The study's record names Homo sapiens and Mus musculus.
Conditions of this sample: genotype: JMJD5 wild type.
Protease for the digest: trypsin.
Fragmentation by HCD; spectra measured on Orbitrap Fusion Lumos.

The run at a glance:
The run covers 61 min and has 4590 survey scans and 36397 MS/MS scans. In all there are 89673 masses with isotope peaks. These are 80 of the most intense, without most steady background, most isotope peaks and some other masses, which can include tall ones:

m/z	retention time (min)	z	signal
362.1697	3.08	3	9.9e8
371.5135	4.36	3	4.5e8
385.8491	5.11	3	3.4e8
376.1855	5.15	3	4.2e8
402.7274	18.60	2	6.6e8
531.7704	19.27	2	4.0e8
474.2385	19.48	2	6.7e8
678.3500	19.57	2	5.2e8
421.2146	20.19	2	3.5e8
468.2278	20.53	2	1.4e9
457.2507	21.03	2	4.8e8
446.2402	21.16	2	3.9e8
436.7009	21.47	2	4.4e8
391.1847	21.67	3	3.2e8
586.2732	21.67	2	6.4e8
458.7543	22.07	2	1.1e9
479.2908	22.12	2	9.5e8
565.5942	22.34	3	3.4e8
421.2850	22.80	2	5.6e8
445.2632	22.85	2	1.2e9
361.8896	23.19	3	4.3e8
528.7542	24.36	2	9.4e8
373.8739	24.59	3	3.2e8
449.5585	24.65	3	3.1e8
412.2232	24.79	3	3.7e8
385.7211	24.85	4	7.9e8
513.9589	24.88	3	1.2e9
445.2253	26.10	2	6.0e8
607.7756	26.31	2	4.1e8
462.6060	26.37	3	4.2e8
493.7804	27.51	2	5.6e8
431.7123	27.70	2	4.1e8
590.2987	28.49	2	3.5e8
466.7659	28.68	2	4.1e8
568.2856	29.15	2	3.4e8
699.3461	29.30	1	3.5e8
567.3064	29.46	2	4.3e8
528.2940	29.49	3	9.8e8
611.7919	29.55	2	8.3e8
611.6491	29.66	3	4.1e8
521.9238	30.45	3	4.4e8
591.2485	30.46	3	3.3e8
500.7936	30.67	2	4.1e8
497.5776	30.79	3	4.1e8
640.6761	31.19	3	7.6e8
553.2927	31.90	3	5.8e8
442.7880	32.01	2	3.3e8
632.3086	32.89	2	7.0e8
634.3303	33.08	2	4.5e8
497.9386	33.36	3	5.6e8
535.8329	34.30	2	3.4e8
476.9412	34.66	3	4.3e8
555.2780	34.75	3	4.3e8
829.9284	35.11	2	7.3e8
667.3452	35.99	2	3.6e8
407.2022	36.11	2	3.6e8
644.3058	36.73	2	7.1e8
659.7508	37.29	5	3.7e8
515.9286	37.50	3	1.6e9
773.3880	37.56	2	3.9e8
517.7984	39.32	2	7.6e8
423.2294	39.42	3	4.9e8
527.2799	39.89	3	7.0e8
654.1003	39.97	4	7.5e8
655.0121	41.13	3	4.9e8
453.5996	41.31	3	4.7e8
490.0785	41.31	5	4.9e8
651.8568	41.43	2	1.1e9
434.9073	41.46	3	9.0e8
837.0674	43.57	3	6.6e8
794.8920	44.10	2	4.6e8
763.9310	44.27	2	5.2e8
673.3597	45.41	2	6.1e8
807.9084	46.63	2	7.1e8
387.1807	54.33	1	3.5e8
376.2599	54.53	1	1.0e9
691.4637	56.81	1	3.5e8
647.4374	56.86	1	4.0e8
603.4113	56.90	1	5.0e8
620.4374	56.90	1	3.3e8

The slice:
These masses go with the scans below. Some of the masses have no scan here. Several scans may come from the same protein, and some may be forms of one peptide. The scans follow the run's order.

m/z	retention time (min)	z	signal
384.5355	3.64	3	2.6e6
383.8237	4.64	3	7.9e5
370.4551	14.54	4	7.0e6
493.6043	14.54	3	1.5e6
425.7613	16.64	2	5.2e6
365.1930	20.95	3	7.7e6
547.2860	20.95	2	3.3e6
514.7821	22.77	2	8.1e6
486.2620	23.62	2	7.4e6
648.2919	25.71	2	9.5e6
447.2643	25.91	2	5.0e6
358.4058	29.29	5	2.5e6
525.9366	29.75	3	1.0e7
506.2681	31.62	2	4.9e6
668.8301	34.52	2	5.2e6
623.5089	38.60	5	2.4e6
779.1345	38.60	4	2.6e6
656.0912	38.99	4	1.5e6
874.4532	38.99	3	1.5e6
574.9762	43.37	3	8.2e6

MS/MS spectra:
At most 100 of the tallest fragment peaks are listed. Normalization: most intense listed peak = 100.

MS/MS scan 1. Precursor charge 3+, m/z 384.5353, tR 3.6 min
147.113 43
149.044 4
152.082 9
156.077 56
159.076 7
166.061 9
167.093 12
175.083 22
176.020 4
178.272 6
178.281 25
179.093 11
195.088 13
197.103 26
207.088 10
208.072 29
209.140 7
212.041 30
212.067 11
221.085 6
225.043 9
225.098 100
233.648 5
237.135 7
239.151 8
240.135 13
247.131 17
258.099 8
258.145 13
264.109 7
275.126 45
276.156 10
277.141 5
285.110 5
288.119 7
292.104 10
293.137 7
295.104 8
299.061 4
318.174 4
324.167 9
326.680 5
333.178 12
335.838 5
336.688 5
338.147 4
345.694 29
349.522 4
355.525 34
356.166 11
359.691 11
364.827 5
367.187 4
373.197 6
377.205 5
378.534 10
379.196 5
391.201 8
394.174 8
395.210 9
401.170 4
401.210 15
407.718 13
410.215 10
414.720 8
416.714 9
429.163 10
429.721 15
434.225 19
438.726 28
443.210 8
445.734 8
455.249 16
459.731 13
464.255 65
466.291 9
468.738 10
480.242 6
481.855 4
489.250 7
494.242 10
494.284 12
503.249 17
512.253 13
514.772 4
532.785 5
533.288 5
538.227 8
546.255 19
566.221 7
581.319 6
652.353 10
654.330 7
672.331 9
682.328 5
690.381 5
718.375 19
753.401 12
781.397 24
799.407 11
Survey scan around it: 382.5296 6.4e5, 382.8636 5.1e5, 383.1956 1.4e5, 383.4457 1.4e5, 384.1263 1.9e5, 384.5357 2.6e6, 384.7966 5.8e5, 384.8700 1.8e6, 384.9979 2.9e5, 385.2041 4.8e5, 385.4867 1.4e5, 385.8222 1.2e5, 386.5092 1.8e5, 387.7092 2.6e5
Candidates, best first:
1. SHVRTHTGEK (confidence 99%)
Source protein: Zinc finger protein 143 (ZNF143, P52747) (or a close relative)
Annotation: y1 at 147.113, y3²⁺ at 167.093, a2 at 197.103, b2-H2O at 207.088, b2 at 225.098, y2-H2O at 258.145, y2 at 276.156, y5-H2O²⁺ at 277.141, internal-TGE at 288.119, b3 at 324.167, y3 at 333.178, y9³⁺ at 355.525, b6²⁺ at 359.691, parent-H2O³⁺ at 378.534, b7-H2O²⁺ at 401.210, b7²⁺ at 410.215, y7²⁺ at 414.720, b8-H2O²⁺ at 429.721, y4 at 434.225, b8²⁺ at 438.726, y8-H2O²⁺ at 455.249, y8²⁺ at 464.255, b9-H2O²⁺ at 494.242, internal-HVRT at 494.284, b9²⁺ at 503.249, y9²⁺ at 532.785, y9²⁺ isotope at 533.288, b5 at 581.319, y6 at 672.331, a6 at 690.381, b6 at 718.375

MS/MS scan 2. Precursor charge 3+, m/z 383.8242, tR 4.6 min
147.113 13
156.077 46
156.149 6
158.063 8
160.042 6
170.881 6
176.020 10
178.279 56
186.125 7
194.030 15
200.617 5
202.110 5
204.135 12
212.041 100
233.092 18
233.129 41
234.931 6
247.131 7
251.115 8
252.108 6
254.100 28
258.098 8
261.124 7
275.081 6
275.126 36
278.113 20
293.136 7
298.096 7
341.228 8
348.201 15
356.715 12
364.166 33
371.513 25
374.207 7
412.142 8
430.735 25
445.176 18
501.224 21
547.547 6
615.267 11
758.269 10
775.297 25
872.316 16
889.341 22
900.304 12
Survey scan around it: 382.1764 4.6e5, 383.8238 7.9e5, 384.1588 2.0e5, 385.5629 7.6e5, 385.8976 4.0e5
Candidates, best first:
1. PYNC(+57.02)NHC(+57.02)GK (confidence 99%)
Source protein: Zinc finger protein 143 (ZNF143, P52747)
Annotation: y1 at 147.113, y2-H2O at 186.125, y2 at 204.135, a2 at 233.129, y4²⁺ at 251.115, b2 at 261.124, y3 at 364.166, internal-C(+57.02)NH at 412.142, y7²⁺ at 445.176, y4 at 501.224, y5 at 615.267, y6-NH3 at 758.269, y6 at 775.297, y7-NH3 at 872.316, y7 at 889.341

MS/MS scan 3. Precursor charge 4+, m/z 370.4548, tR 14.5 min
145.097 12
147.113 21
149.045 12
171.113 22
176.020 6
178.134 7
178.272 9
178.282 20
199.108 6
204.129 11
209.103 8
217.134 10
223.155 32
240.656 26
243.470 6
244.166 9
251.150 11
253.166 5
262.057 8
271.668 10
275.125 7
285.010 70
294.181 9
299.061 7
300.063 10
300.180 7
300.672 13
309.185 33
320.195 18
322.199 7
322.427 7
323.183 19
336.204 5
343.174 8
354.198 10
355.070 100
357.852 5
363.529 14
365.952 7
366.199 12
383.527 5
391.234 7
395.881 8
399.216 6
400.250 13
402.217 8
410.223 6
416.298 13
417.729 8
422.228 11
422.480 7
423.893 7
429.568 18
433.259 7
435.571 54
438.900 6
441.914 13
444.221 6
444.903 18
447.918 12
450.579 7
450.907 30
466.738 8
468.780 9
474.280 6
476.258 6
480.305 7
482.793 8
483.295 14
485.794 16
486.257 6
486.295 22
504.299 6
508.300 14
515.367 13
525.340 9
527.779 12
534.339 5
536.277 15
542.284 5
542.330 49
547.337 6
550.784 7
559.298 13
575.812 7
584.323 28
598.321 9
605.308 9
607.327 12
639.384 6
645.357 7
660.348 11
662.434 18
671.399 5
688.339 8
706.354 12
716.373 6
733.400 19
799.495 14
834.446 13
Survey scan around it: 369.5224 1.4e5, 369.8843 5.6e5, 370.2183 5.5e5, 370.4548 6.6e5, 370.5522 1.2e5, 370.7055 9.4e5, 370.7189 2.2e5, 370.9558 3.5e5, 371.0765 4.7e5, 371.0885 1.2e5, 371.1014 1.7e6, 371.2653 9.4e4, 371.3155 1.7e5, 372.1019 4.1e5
Candidates, best first:
1. HIRTHTGERPFK (confidence 99%)
Source protein: Zinc finger protein 143 (ZNF143, P52747)
Annotation: y1 at 147.113, b3²⁺ at 204.129, a2 at 223.155, b2 at 251.150, y2 at 294.181, b5²⁺ at 323.183, internal-GER at 343.174, b9³⁺ at 363.529, parent-H2O⁴⁺ at 365.952, parent-NH3⁴⁺ at 366.199, y3 at 391.234, b10³⁺ at 395.881, b7²⁺ at 402.217, y10³⁺ at 410.223, y7²⁺ at 417.729, internal-TGER at 444.221, b11³⁺ at 444.903, y11³⁺ at 447.918, b8²⁺ at 466.738, a4 at 480.305, y8²⁺ at 486.257, b4 at 508.300, y9-H2O²⁺ at 527.779, b9-NH3²⁺ at 536.277, y4 at 547.337, b5 at 645.357, y6-NH3 at 716.373, y6 at 733.400, y7 at 834.446

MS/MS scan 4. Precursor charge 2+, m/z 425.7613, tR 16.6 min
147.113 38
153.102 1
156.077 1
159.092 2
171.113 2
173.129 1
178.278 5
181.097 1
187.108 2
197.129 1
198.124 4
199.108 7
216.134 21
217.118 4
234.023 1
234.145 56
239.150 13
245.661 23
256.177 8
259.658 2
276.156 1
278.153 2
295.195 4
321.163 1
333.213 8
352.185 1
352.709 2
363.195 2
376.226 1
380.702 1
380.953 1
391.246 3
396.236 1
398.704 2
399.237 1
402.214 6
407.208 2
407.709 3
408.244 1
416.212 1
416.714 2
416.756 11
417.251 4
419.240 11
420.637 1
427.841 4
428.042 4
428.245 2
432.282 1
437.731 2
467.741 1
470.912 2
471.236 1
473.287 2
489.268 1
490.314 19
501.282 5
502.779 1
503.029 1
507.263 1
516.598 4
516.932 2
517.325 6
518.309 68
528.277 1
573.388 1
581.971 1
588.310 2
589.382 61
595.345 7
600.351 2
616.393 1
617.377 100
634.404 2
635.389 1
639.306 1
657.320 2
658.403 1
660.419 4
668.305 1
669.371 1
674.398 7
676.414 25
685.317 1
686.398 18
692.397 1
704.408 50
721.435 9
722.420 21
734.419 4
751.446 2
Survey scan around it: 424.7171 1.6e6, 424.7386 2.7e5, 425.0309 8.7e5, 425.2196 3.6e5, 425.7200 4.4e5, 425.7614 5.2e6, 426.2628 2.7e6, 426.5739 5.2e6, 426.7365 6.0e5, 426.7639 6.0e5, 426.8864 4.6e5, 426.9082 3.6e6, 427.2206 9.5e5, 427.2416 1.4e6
Candidates, best first:
1. VRYVVSK (confidence 99%)
Source protein: BRCA1-associated RING domain protein 1 (BARD1, Q99728)
Annotation: y1 at 147.113, internal-VS at 187.108, y2-H2O at 216.134, y2-NH3 at 217.118, y2 at 234.145, b2-NH3 at 239.150, b2 at 256.177, b4²⁺ at 259.658, y3 at 333.213, b6²⁺ at 352.709, y6²⁺ at 376.226, a3 at 391.246, b3-NH3 at 402.214, parent-H2O²⁺ at 416.756, parent-NH3²⁺ at 417.251, b3 at 419.240, y4 at 432.282, a4 at 490.314, b4-NH3 at 501.282, b4 at 518.309, a5 at 589.382, y5 at 595.345, b5-NH3 at 600.351, b5 at 617.377, a6 at 676.414, b6-H2O at 686.398, b6 at 704.408, y6-NH3 at 734.419, y6 at 751.446

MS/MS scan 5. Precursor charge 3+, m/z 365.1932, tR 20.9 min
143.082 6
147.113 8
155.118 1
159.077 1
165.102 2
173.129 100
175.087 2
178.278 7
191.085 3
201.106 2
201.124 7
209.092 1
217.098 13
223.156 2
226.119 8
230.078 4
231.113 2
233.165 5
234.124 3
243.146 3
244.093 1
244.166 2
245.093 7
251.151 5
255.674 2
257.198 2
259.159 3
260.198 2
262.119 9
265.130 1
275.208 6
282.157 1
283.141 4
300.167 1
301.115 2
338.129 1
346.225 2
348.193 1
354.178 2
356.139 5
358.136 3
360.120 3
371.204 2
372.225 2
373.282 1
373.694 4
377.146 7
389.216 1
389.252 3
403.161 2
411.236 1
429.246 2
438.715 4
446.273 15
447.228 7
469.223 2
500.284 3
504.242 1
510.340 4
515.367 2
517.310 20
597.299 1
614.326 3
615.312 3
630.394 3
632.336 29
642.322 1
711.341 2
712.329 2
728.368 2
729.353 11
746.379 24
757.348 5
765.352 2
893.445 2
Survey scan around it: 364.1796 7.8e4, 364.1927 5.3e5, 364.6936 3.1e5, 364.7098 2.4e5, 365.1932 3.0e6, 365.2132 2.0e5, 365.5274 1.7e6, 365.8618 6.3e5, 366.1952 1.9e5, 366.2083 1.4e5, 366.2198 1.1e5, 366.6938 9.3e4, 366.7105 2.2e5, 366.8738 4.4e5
Candidates, best first:
1. SLFNDAGNKK (confidence 99%)
Source protein: BRCA1-associated RING domain protein 1 (BARD1, Q99728)
Annotation: y1 at 147.113, a2 at 173.129, b2 at 201.124, internal-ND at 230.078, internal-FN-CO at 234.124, internal-NK at 243.146, internal-DAG at 244.093, y2-H2O at 257.198, y5²⁺ at 259.159, internal-FN at 262.119, y2 at 275.208, internal-GNK at 300.167, internal-NDA at 301.115, b3 at 348.193, internal-NDAG at 358.136, internal-AGNK at 371.204, y3-NH3 at 372.225, y7²⁺ at 373.694, internal-FND at 377.146, y3 at 389.252, y4-NH3 at 429.246, y8-NH3²⁺ at 438.715, y4 at 446.273, y8²⁺ at 447.228, y5-NH3 at 500.284, y5 at 517.310, y6-H2O at 614.326, y6-NH3 at 615.312, y6 at 632.336, y7-H2O at 728.368, y7-NH3 at 729.353, y7 at 746.379, y8 at 893.445

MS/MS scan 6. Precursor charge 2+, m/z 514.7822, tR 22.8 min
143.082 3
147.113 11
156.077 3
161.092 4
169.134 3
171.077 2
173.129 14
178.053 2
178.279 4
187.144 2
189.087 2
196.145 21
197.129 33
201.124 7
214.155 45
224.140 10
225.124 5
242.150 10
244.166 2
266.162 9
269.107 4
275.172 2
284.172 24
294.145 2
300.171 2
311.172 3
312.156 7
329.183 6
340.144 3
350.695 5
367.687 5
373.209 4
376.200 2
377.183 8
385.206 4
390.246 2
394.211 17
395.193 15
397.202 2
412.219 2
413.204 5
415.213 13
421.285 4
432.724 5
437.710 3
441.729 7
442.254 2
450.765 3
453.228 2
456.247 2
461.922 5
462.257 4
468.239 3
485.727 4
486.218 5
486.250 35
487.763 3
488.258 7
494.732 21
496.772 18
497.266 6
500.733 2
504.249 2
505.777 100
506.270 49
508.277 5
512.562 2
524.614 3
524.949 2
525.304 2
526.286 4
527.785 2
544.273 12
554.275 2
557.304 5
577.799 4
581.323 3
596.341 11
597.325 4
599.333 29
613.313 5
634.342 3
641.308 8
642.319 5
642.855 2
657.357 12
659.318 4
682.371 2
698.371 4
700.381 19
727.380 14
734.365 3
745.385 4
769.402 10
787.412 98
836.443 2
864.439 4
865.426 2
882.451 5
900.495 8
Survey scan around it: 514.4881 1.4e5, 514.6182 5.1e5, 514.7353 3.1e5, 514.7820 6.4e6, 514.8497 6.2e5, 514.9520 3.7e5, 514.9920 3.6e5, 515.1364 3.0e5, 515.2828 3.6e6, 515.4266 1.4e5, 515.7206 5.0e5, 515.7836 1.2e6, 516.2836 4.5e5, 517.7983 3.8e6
Candidates, best first:
1. QISTLAMHK (confidence 99%)
Source protein: Zinc finger protein 143 (ZNF143, P52747)
Annotation: y1 at 147.113, internal-ST-CO at 161.092, internal-ST-H2O at 171.077, internal-IS-CO at 173.129, internal-ST at 189.087, internal-IS at 201.124, a2 at 214.155, b2-H2O at 224.140, b2-NH3 at 225.124, b2 at 242.150, y2-H2O at 266.162, internal-MH at 269.107, y2 at 284.172, y5²⁺ at 300.171, b3-H2O at 311.172, b3-NH3 at 312.156, b3 at 329.183, internal-AMH at 340.144, y6²⁺ at 350.695, internal-STLA at 373.209, y7-H2O²⁺ at 385.206, y7²⁺ at 394.211, y3-H2O at 397.202, b4-H2O at 412.219, b4-NH3 at 413.204, y3 at 415.213, b8-H2O²⁺ at 432.724, b8²⁺ at 441.729, internal-LAMH at 453.228, y4-H2O at 468.239, y4 at 486.250, parent-H2O²⁺ at 505.777, parent-NH3²⁺ at 506.270, b5-H2O at 525.304, b5-NH3 at 526.286, b6-H2O at 596.341, b6-NH3 at 597.325, y5 at 599.333, y6-H2O at 682.371, y6 at 700.381, b7-H2O at 727.380, y7-H2O at 769.402, y7 at 787.412, b8-H2O at 864.439, b8-NH3 at 865.426, b8 at 882.451, y8 at 900.495

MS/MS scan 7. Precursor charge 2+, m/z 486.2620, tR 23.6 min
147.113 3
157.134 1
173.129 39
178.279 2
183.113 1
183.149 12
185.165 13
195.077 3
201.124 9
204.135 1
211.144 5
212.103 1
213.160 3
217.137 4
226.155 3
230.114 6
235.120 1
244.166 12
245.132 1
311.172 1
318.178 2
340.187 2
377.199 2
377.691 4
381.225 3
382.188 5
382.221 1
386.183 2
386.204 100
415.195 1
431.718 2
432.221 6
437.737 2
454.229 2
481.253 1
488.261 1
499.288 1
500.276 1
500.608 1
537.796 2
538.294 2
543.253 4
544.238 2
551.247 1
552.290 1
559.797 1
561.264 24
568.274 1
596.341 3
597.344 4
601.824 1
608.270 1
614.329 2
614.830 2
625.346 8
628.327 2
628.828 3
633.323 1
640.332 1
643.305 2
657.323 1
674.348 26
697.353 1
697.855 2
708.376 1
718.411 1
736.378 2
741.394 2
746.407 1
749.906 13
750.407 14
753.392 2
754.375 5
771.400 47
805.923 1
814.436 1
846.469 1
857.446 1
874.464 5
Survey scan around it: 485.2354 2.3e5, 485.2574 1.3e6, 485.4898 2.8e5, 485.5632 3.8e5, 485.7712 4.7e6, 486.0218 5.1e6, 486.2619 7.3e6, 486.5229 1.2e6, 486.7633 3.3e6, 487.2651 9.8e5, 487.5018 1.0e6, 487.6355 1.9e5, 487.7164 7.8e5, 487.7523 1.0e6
Candidates, best first:
1. SLPLENNGK (confidence 99%)
Source protein: BRCA1-associated RING domain protein 1 (BARD1, Q99728)
Annotation: y1 at 147.113, a2 at 173.129, b2-H2O at 183.113, internal-LP-CO at 183.149, b2 at 201.124, y2 at 204.135, internal-LP at 211.144, y3 at 318.178, internal-PLE at 340.187, y7-H2O²⁺ at 377.199, y7-NH3²⁺ at 377.691, y7²⁺ at 386.204, y4-NH3 at 415.195, y4 at 432.221, internal-PLEN at 454.229, y5-H2O at 543.253, y5-NH3 at 544.238, y5 at 561.264, internal-PLENN at 568.274, y6-NH3 at 657.323, y6 at 674.348, y7-H2O at 753.392, y7-NH3 at 754.375, y7 at 771.400

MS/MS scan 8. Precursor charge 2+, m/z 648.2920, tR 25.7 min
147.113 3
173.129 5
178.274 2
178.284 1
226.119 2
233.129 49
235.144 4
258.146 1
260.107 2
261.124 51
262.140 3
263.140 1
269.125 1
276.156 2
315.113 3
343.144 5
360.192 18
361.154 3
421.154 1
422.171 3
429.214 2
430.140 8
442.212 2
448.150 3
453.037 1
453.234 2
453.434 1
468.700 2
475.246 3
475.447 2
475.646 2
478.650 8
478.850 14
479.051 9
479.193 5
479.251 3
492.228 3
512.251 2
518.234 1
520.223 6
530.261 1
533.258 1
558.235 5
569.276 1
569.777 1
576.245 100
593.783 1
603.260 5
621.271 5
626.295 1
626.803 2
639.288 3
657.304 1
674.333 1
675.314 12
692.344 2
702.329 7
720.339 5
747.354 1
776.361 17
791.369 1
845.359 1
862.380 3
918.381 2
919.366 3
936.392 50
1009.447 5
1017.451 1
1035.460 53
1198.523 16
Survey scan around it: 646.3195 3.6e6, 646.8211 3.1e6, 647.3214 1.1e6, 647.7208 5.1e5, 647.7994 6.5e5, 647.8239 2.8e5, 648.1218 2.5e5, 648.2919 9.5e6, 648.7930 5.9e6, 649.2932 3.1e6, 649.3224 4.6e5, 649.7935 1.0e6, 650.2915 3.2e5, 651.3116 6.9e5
Candidates, best first:
1. PYVC(+57.02)TVPGC(+57.02)DK (confidence 99%)
Source protein: Zinc finger protein 143 (ZNF143, P52747)
Annotation: y1 at 147.113, a2 at 233.129, internal-YV-CO at 235.144, internal-VC(+57.02) at 260.107, b2 at 261.124, y2 at 262.140, internal-YV at 263.140, internal-PGC(+57.02) at 315.113, internal-VC(+57.02)T-H2O at 343.144, b3 at 360.192, internal-VC(+57.02)T at 361.154, y3 at 422.171, internal-PGC(+57.02)D at 430.140, y8²⁺ at 468.700, y4 at 479.193, a4 at 492.228, y9²⁺ at 518.234, b4 at 520.223, y5-H2O at 558.235, y5 at 576.245, b5-H2O at 603.260, b5 at 621.271, parent-H2O²⁺ at 639.288, y6-H2O at 657.304, y6 at 675.314, a6 at 692.344, b6-H2O at 702.329, b6 at 720.339, y7 at 776.361, y8-H2O at 918.381, y8-NH3 at 919.366, y8 at 936.392, y9-H2O at 1017.451, y9 at 1035.460, y10 at 1198.523

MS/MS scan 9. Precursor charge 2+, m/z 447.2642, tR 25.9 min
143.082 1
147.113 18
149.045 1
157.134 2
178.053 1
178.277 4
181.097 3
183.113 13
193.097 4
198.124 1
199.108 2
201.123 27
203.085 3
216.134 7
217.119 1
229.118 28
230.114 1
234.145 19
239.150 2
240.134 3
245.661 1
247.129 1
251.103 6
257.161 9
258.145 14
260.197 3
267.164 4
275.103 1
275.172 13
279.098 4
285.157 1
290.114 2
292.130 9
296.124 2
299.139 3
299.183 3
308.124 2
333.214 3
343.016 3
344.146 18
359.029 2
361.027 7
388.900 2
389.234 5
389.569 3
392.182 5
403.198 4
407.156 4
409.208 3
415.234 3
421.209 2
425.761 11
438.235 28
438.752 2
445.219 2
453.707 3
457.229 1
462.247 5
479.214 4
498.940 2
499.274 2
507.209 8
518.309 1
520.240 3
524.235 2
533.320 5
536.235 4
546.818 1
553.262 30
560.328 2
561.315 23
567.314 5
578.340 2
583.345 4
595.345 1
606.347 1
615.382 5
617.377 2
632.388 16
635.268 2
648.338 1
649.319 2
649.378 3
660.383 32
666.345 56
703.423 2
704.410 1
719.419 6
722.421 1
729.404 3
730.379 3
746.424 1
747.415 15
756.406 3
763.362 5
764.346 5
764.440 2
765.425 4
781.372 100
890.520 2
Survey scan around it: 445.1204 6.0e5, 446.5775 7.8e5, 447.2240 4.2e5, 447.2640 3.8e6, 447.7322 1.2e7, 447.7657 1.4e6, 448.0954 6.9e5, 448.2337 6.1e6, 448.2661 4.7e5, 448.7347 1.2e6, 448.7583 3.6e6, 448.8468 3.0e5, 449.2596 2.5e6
Against scan 4, the neutral mass is about 43.01 Da heavier. Shared peaks include scan 4's y1, y2, y3 and y5. Shifted by that mass: that scan's b2 to 299.183, b3 to 462.247, b4 to 561.315, b5 to 660.383, b6 to 747.415.
Candidates, best first:
1. (+43.01)-VRYVVSK (confidence 85%)
Source protein: BRCA1-associated RING domain protein 1 (BARD1, Q99728)
Annotation: b1 at 143.082, y1 at 147.113, y2-H2O at 216.134, y2-NH3 at 217.119, y2 at 234.145, b2 at 299.183, y3 at 333.214, parent-NH3²⁺ at 438.752, b3-NH3 at 445.219, b3 at 462.247, a4 at 533.320, b4 at 561.315, y5 at 595.345, a5 at 632.388, b5 at 660.383, a6 at 719.419, b6-H2O at 729.404, b6 at 747.415

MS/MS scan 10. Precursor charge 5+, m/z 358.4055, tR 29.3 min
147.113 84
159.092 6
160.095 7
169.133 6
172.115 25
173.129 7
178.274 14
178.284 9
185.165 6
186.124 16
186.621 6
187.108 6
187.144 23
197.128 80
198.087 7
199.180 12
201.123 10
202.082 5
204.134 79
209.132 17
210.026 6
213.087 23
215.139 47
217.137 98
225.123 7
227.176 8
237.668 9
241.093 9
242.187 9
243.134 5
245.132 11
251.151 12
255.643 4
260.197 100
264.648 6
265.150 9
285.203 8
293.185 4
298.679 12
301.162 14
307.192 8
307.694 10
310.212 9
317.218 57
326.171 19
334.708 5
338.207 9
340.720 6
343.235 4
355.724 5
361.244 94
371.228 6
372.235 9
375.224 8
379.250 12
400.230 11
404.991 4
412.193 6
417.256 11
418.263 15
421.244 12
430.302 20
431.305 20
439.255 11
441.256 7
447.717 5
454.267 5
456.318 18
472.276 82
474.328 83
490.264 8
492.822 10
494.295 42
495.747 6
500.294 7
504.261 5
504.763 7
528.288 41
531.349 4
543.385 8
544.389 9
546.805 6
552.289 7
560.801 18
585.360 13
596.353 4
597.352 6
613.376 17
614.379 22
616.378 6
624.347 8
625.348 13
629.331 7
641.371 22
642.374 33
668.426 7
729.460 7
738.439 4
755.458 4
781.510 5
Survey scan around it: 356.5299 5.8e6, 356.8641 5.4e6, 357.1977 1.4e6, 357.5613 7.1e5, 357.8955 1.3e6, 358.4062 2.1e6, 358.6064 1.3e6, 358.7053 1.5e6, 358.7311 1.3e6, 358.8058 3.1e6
Candidates, best first:
1. (+43.01)-RNHRGETLLHIASIK (confidence 45%)
Source protein: BRCA1-associated RING domain protein 1 (BARD1, Q99728), if the peptide is right
Annotation: y1 at 147.113, y4-NH3²⁺ at 201.123, y2-H2O at 242.187, y2 at 260.197, y6²⁺ at 334.708, y4 at 418.263, b7²⁺ at 447.717, b8-NH3²⁺ at 495.747, b8²⁺ at 504.261, y5 at 531.349, b9-NH3²⁺ at 552.289, b9²⁺ at 560.801, b10²⁺ at 629.331

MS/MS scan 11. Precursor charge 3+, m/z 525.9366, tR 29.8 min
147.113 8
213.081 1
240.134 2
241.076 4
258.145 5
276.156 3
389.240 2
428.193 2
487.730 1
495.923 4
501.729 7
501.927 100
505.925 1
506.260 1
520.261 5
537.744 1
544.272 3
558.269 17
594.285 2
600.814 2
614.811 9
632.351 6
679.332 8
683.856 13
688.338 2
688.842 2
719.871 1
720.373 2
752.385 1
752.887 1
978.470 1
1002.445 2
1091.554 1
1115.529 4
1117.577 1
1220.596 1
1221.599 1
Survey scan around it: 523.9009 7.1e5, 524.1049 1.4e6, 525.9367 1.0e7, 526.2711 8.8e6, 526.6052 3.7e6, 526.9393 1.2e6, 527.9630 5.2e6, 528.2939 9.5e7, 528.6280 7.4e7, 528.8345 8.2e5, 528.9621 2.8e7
Candidates, best first:
1. NVKFPDEDEILEK (confidence 80%)
Source protein: Eukaryotic translation initiation factor 2 subunit 2 (EIF2S2, P20042), if the peptide is right
Annotation: y1 at 147.113, y2-H2O at 258.145, y2 at 276.156, y3 at 389.240, parent-NH3³⁺ at 520.261, b9²⁺ at 537.744, b10²⁺ at 594.285

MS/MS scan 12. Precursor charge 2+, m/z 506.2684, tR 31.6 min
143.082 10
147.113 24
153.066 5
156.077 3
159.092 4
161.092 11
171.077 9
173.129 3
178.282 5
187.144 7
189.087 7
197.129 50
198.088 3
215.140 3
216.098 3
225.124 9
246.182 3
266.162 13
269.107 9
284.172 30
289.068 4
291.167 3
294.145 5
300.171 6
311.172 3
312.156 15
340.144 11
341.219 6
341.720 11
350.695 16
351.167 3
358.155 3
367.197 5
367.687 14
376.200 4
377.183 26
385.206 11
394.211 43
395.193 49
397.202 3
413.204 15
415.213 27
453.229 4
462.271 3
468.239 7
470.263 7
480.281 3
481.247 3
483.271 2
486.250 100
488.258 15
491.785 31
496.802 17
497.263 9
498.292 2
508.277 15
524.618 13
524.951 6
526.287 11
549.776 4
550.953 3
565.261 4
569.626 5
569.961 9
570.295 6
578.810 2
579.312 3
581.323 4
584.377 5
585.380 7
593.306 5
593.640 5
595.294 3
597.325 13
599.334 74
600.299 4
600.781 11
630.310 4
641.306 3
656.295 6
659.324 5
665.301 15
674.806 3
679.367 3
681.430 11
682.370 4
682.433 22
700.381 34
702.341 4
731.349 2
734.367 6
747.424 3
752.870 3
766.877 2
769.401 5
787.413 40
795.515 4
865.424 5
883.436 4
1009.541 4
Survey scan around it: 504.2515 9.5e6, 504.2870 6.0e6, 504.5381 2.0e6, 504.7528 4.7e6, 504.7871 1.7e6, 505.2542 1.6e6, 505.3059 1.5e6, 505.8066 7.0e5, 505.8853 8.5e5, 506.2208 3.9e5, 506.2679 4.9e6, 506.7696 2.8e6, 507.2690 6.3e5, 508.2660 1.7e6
Against scan 6, the neutral mass is about 17.03 Da lighter. Shared peaks include scan 6's y3, y4, y5, y5²⁺, y6, y6²⁺, y7 and y7²⁺. Shifted by that mass: scan 6's b2 to 225.124, b3 to 312.156, b8 to 865.424.
Candidates, best first:
1. (-17.03)-QISTLAMHK (confidence 99%)
Source protein: Zinc finger protein 143 (ZNF143, P52747)
Annotation: y1 at 147.113, internal-ST-CO at 161.092, internal-ST-H2O at 171.077, internal-TL-CO at 187.144, internal-ST at 189.087, a2 at 197.129, internal-TL at 215.140, b2 at 225.124, y2-H2O at 266.162, internal-MH at 269.107, y2 at 284.172, b3-H2O at 294.145, y5²⁺ at 300.171, b3 at 312.156, internal-AMH at 340.144, y6²⁺ at 350.695, y7-H2O²⁺ at 385.206, y7²⁺ at 394.211, b4-H2O at 395.193, y3-H2O at 397.202, b4 at 413.204, y3 at 415.213, internal-LAMH at 453.229, y4-H2O at 468.239, y4 at 486.250, parent-H2O²⁺ at 497.263, a5 at 498.292, b5-H2O at 508.277, b5 at 526.287, b6-H2O at 579.312, b6 at 597.325, y5 at 599.334, y6-H2O at 682.370, y6 at 700.381, y7-H2O at 769.401, y7 at 787.413, b8 at 865.424

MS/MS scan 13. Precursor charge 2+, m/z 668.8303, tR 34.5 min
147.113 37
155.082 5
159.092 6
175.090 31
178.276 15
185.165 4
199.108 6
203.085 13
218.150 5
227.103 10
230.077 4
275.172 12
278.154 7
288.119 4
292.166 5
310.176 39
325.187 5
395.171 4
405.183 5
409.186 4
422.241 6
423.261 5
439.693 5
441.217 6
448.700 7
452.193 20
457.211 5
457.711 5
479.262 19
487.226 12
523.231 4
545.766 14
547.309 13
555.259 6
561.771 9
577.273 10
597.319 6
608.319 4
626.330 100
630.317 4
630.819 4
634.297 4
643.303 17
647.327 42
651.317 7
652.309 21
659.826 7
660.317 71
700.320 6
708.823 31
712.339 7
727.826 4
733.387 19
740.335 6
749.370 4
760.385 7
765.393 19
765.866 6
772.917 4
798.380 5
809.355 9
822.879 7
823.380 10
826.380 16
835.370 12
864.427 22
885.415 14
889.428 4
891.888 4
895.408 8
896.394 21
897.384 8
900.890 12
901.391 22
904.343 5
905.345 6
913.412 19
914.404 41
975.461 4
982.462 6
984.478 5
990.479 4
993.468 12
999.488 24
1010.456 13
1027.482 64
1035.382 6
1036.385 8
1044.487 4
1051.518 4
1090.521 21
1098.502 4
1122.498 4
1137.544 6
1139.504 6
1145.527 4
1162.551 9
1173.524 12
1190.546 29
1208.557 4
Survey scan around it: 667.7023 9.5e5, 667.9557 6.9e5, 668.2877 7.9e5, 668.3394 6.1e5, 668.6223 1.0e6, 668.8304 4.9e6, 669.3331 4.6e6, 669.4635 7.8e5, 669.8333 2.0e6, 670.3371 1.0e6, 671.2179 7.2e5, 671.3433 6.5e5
Candidates, best first:
1. (+43.01)-RFTEYSSLYK (confidence 85%)
Source protein: Zinc finger protein 143 (ZNF143, P52747) (or a close relative)
Annotation: y1 at 147.113, y2-H2O at 292.166, y2 at 310.176, b6-H2O²⁺ at 405.183, y3 at 423.261, b7-H2O²⁺ at 448.700, y8-NH3²⁺ at 487.226, b4 at 577.273, y5 at 597.319, parent-H2O²⁺ at 659.826, parent-NH3²⁺ at 660.317, a5 at 712.339, b5 at 740.335, y6 at 760.385, b6-H2O at 809.355, y7 at 889.428, b7-H2O at 896.394, b7 at 914.404, y8 at 990.479, a8 at 999.488, b8-NH3 at 1010.456, b8 at 1027.482, y9 at 1137.544, a9 at 1162.551, b9-NH3 at 1173.524, b9 at 1190.546

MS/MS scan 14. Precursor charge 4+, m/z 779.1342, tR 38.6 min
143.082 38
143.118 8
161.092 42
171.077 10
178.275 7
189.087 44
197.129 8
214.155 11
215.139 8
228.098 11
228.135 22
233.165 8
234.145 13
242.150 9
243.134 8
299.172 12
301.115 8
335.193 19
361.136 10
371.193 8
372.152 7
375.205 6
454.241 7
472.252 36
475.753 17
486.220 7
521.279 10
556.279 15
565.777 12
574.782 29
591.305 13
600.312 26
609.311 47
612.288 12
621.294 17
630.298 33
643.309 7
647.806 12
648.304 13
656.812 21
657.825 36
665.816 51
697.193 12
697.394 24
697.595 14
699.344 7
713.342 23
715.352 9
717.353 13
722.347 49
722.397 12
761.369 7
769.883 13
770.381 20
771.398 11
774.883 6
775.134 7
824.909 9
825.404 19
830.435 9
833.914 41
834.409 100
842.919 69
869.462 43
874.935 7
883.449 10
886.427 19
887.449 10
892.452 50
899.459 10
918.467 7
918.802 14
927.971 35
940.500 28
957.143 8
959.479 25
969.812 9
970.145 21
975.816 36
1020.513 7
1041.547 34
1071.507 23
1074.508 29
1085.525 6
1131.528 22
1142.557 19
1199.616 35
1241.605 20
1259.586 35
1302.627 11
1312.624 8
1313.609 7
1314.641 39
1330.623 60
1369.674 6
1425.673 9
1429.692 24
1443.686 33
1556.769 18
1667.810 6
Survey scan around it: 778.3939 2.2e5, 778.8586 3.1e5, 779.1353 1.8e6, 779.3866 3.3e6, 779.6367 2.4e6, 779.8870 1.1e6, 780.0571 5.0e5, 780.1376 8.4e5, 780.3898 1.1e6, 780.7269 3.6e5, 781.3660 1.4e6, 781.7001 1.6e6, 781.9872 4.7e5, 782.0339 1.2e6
Candidates, best first:
1. STGDSLRLEDGQAVQLEDGTTAFIHHTSK (confidence 99%)
Source protein: Zinc finger protein 143 (ZNF143, P52747)
Annotation: a2 at 161.092, b2-H2O at 171.077, b2 at 189.087, internal-QL-CO at 214.155, internal-LE-CO at 215.139, b3-H2O at 228.098, internal-VQ at 228.135, y2 at 234.145, internal-QL at 242.150, internal-LE at 243.134, internal-QAV at 299.172, internal-DGQ at 301.115, y3 at 335.193, b4 at 361.136, internal-QLE at 371.193, internal-DGQA at 372.152, y4-H2O at 454.241, y4 at 472.252, internal-QLED at 486.220, y9²⁺ at 521.279, y5-H2O at 591.305, y11²⁺ at 600.312, y5 at 609.311, b12-H2O²⁺ at 621.294, b12²⁺ at 630.298, b13-H2O²⁺ at 656.812, y12²⁺ at 657.825, b13²⁺ at 665.816, b7-H2O at 699.344, y13-H2O²⁺ at 713.342, b14²⁺ at 715.352, b7 at 717.353, y13²⁺ at 722.347, y6 at 722.397, y14-H2O²⁺ at 769.883, b15-H2O²⁺ at 770.381, parent-NH3⁴⁺ at 774.883, parent-NH3⁴⁺ isotope at 775.134, b8 at 830.435, y15-H2O²⁺ at 833.914, y15-NH3²⁺ at 834.409, y15²⁺ at 842.919, y7 at 869.462, y16-H2O²⁺ at 883.449, y16²⁺ at 892.452, y25³⁺ at 918.467, y25³⁺ isotope at 918.802, y17²⁺ at 927.971, y8 at 940.500, b9 at 959.479, y27³⁺ at 975.816, y19²⁺ at 1020.513, y9 at 1041.547, b10 at 1074.508, b11 at 1131.528, y21²⁺ at 1142.557, y11 at 1199.616, b12 at 1259.586, a13 at 1302.627, b13-H2O at 1312.624, b13-NH3 at 1313.609, y12 at 1314.641, b13 at 1330.623, y13-H2O at 1425.673, b14 at 1429.692, y13 at 1443.686, y14 at 1556.769, y15-NH3 at 1667.810

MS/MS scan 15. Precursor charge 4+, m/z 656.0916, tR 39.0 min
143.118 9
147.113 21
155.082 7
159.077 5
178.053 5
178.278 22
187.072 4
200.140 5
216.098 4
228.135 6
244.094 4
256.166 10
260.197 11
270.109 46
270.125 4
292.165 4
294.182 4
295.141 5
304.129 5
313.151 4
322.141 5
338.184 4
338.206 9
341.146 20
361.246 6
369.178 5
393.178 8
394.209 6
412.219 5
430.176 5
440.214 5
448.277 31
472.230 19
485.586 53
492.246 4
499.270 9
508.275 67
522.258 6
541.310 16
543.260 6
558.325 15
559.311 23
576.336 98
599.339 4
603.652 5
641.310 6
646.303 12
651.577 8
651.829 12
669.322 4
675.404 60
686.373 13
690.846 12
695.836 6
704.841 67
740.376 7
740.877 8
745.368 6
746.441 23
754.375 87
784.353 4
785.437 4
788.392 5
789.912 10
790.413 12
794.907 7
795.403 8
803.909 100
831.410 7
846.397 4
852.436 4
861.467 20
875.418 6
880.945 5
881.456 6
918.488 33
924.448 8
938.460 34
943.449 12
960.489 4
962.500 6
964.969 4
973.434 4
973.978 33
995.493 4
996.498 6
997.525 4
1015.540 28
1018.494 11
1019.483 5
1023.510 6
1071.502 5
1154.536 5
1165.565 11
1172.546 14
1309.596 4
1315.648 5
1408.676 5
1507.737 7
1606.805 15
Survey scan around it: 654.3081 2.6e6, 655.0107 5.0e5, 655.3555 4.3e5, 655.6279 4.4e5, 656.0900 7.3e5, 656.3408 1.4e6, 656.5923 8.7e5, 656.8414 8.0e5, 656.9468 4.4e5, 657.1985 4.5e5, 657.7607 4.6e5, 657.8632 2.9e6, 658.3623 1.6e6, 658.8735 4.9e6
Candidates, best first:
1. KYTEFDSTVTHVVVPGDAVQSTLK (confidence 99%)
Source protein: BRCA1-associated RING domain protein 1 (BARD1, Q99728)
Annotation: y1 at 147.113, internal-PG at 155.082, internal-DA-CO at 159.077, internal-DA at 187.072, internal-VQ-CO at 200.140, internal-QS at 216.098, internal-VQ at 228.135, internal-GDA at 244.094, y2 at 260.197, internal-PGD at 270.109, b2 at 292.165, internal-VTH at 338.184, y6²⁺ at 338.206, internal-PGDA at 341.146, y3 at 361.246, internal-VPGD at 369.178, internal-PGDAV at 440.214, y4 at 448.277, y10-H2O²⁺ at 499.270, y10²⁺ at 508.275, b4 at 522.258, y5-H2O at 558.325, y5-NH3 at 559.311, y5 at 576.336, b11-H2O²⁺ at 646.303, parent-NH3⁴⁺ at 651.829, b5 at 669.322, y6 at 675.404, b12-H2O²⁺ at 695.836, b12²⁺ at 704.841, b13-H2O²⁺ at 745.368, y7 at 746.441, b13²⁺ at 754.375, b6 at 784.353, b14-H2O²⁺ at 794.907, b14-NH3²⁺ at 795.403, b14²⁺ at 803.909, b15²⁺ at 852.436, y8 at 861.467, b16²⁺ at 880.945, y9 at 918.488, b17²⁺ at 938.460, b18-H2O²⁺ at 964.969, b18²⁺ at 973.978, y10-H2O at 997.525, y10 at 1015.540, b19²⁺ at 1023.510, b9 at 1071.502, b10-H2O at 1154.536, b10 at 1172.546, b11 at 1309.596, b12 at 1408.676, b13 at 1507.737, b14 at 1606.805

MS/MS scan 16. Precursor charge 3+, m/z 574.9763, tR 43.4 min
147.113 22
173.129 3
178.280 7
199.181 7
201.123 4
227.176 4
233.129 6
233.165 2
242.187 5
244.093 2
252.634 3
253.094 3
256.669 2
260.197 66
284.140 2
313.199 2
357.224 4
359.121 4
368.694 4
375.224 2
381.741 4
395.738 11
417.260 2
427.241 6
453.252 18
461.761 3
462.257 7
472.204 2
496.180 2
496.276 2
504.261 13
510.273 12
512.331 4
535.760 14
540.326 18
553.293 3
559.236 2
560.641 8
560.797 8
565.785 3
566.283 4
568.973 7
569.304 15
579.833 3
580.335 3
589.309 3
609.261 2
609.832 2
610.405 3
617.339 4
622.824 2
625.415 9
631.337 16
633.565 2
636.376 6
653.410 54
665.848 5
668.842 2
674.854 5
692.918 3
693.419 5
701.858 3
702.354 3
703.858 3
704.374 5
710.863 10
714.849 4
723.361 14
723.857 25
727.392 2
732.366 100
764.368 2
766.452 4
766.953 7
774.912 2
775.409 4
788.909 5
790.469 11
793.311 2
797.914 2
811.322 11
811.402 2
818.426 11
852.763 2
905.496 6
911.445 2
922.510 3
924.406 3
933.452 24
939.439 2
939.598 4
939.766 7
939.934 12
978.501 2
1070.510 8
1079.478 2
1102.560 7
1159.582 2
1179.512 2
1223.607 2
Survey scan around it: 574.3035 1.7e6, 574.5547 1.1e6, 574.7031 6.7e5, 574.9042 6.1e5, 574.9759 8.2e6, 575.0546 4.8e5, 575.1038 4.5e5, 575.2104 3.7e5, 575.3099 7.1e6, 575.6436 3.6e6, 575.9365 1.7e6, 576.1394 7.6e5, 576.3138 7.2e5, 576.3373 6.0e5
Candidates, best first:
1. (+43.01)-LRNLLHDNELSDLK (confidence 80%)
Source protein: BRCA1-associated RING domain protein 1 (BARD1, Q99728), if the peptide is right
Annotation: y1 at 147.113, internal-LS-CO at 173.129, internal-LL-CO at 199.181, internal-LS at 201.123, internal-LL at 227.176, y2-H2O at 242.187, internal-NE at 244.093, internal-HD at 253.094, y2 at 260.197, b2 at 313.199, internal-DNE at 359.121, y3 at 375.224, b6²⁺ at 395.738, b3 at 427.241, b7²⁺ at 453.252, y4 at 462.257, internal-DNEL at 472.204, internal-HDNE at 496.180, b8²⁺ at 510.273, a4 at 512.331, y9²⁺ at 535.760, b4 at 540.326, b9-H2O²⁺ at 565.785, b9-NH3²⁺ at 566.283, parent-H2O³⁺ at 568.973, parent-NH3³⁺ at 569.304, b10-NH3²⁺ at 622.824, a5 at 625.415, b10²⁺ at 631.337, b5 at 653.410, b11-H2O²⁺ at 665.848, b11²⁺ at 674.854, b12-H2O²⁺ at 723.361, b12-NH3²⁺ at 723.857, b12²⁺ at 732.366, y13-H2O²⁺ at 774.912, y13-NH3²⁺ at 775.409, b13²⁺ at 788.909, b6 at 790.469, y7 at 818.426, b7 at 905.496, y8 at 933.452, y9 at 1070.510

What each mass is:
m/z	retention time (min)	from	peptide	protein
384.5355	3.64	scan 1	SHVRTHTGEK	ZNF143 (or a close relative)
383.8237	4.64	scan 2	PYNC(+57.02)NHC(+57.02)GK	ZNF143
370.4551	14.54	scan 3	HIRTHTGERPFK	ZNF143
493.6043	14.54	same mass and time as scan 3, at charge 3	HIRTHTGERPFK	ZNF143
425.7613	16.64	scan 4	VRYVVSK	BARD1
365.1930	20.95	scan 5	SLFNDAGNKK	BARD1
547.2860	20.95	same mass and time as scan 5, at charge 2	SLFNDAGNKK	BARD1
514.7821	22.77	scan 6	QISTLAMHK	ZNF143
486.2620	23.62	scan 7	SLPLENNGK	BARD1
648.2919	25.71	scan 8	PYVC(+57.02)TVPGC(+57.02)DK	ZNF143
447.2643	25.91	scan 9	(+43.01)-VRYVVSK	BARD1
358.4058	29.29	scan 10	(+43.01)-RNHRGETLLHIASIK (only a guess)	BARD1, if the peptide is right
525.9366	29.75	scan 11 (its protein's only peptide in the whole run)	NVKFPDEDEILEK (uncertain)	EIF2S2, if the peptide is right (rests on one peptide)
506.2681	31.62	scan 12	(-17.03)-QISTLAMHK	ZNF143
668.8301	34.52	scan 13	(+43.01)-RFTEYSSLYK	ZNF143 (or a close relative)
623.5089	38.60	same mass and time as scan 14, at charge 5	STGDSLRLEDGQAVQLEDGTTAFIHHTSK	ZNF143
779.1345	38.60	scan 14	STGDSLRLEDGQAVQLEDGTTAFIHHTSK	ZNF143
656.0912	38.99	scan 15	KYTEFDSTVTHVVVPGDAVQSTLK	BARD1
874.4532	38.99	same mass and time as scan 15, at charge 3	KYTEFDSTVTHVVVPGDAVQSTLK	BARD1
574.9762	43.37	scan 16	(+43.01)-LRNLLHDNELSDLK (uncertain)	BARD1, if the peptide is right

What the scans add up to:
- Scans 1, 2, 3, 6, 8, 12, 13 and 14: 7 peptides of Zinc finger protein 143 (ZNF143, P52747). These scans cover residues 96-124, 286-295, 317-328, 386-406, 416-424 and 428-436 of its 638 residues. 2 of the peptides could also come from a close relative.
- Scans 4, 5, 7, 9 and 15: 4 peptides of BRCA1-associated RING domain protein 1 (BARD1, Q99728). These scans cover residues 131-140, 154-160, 313-321 and 596-619 of its 777 residues. Scans 10 and 16 may belong here too.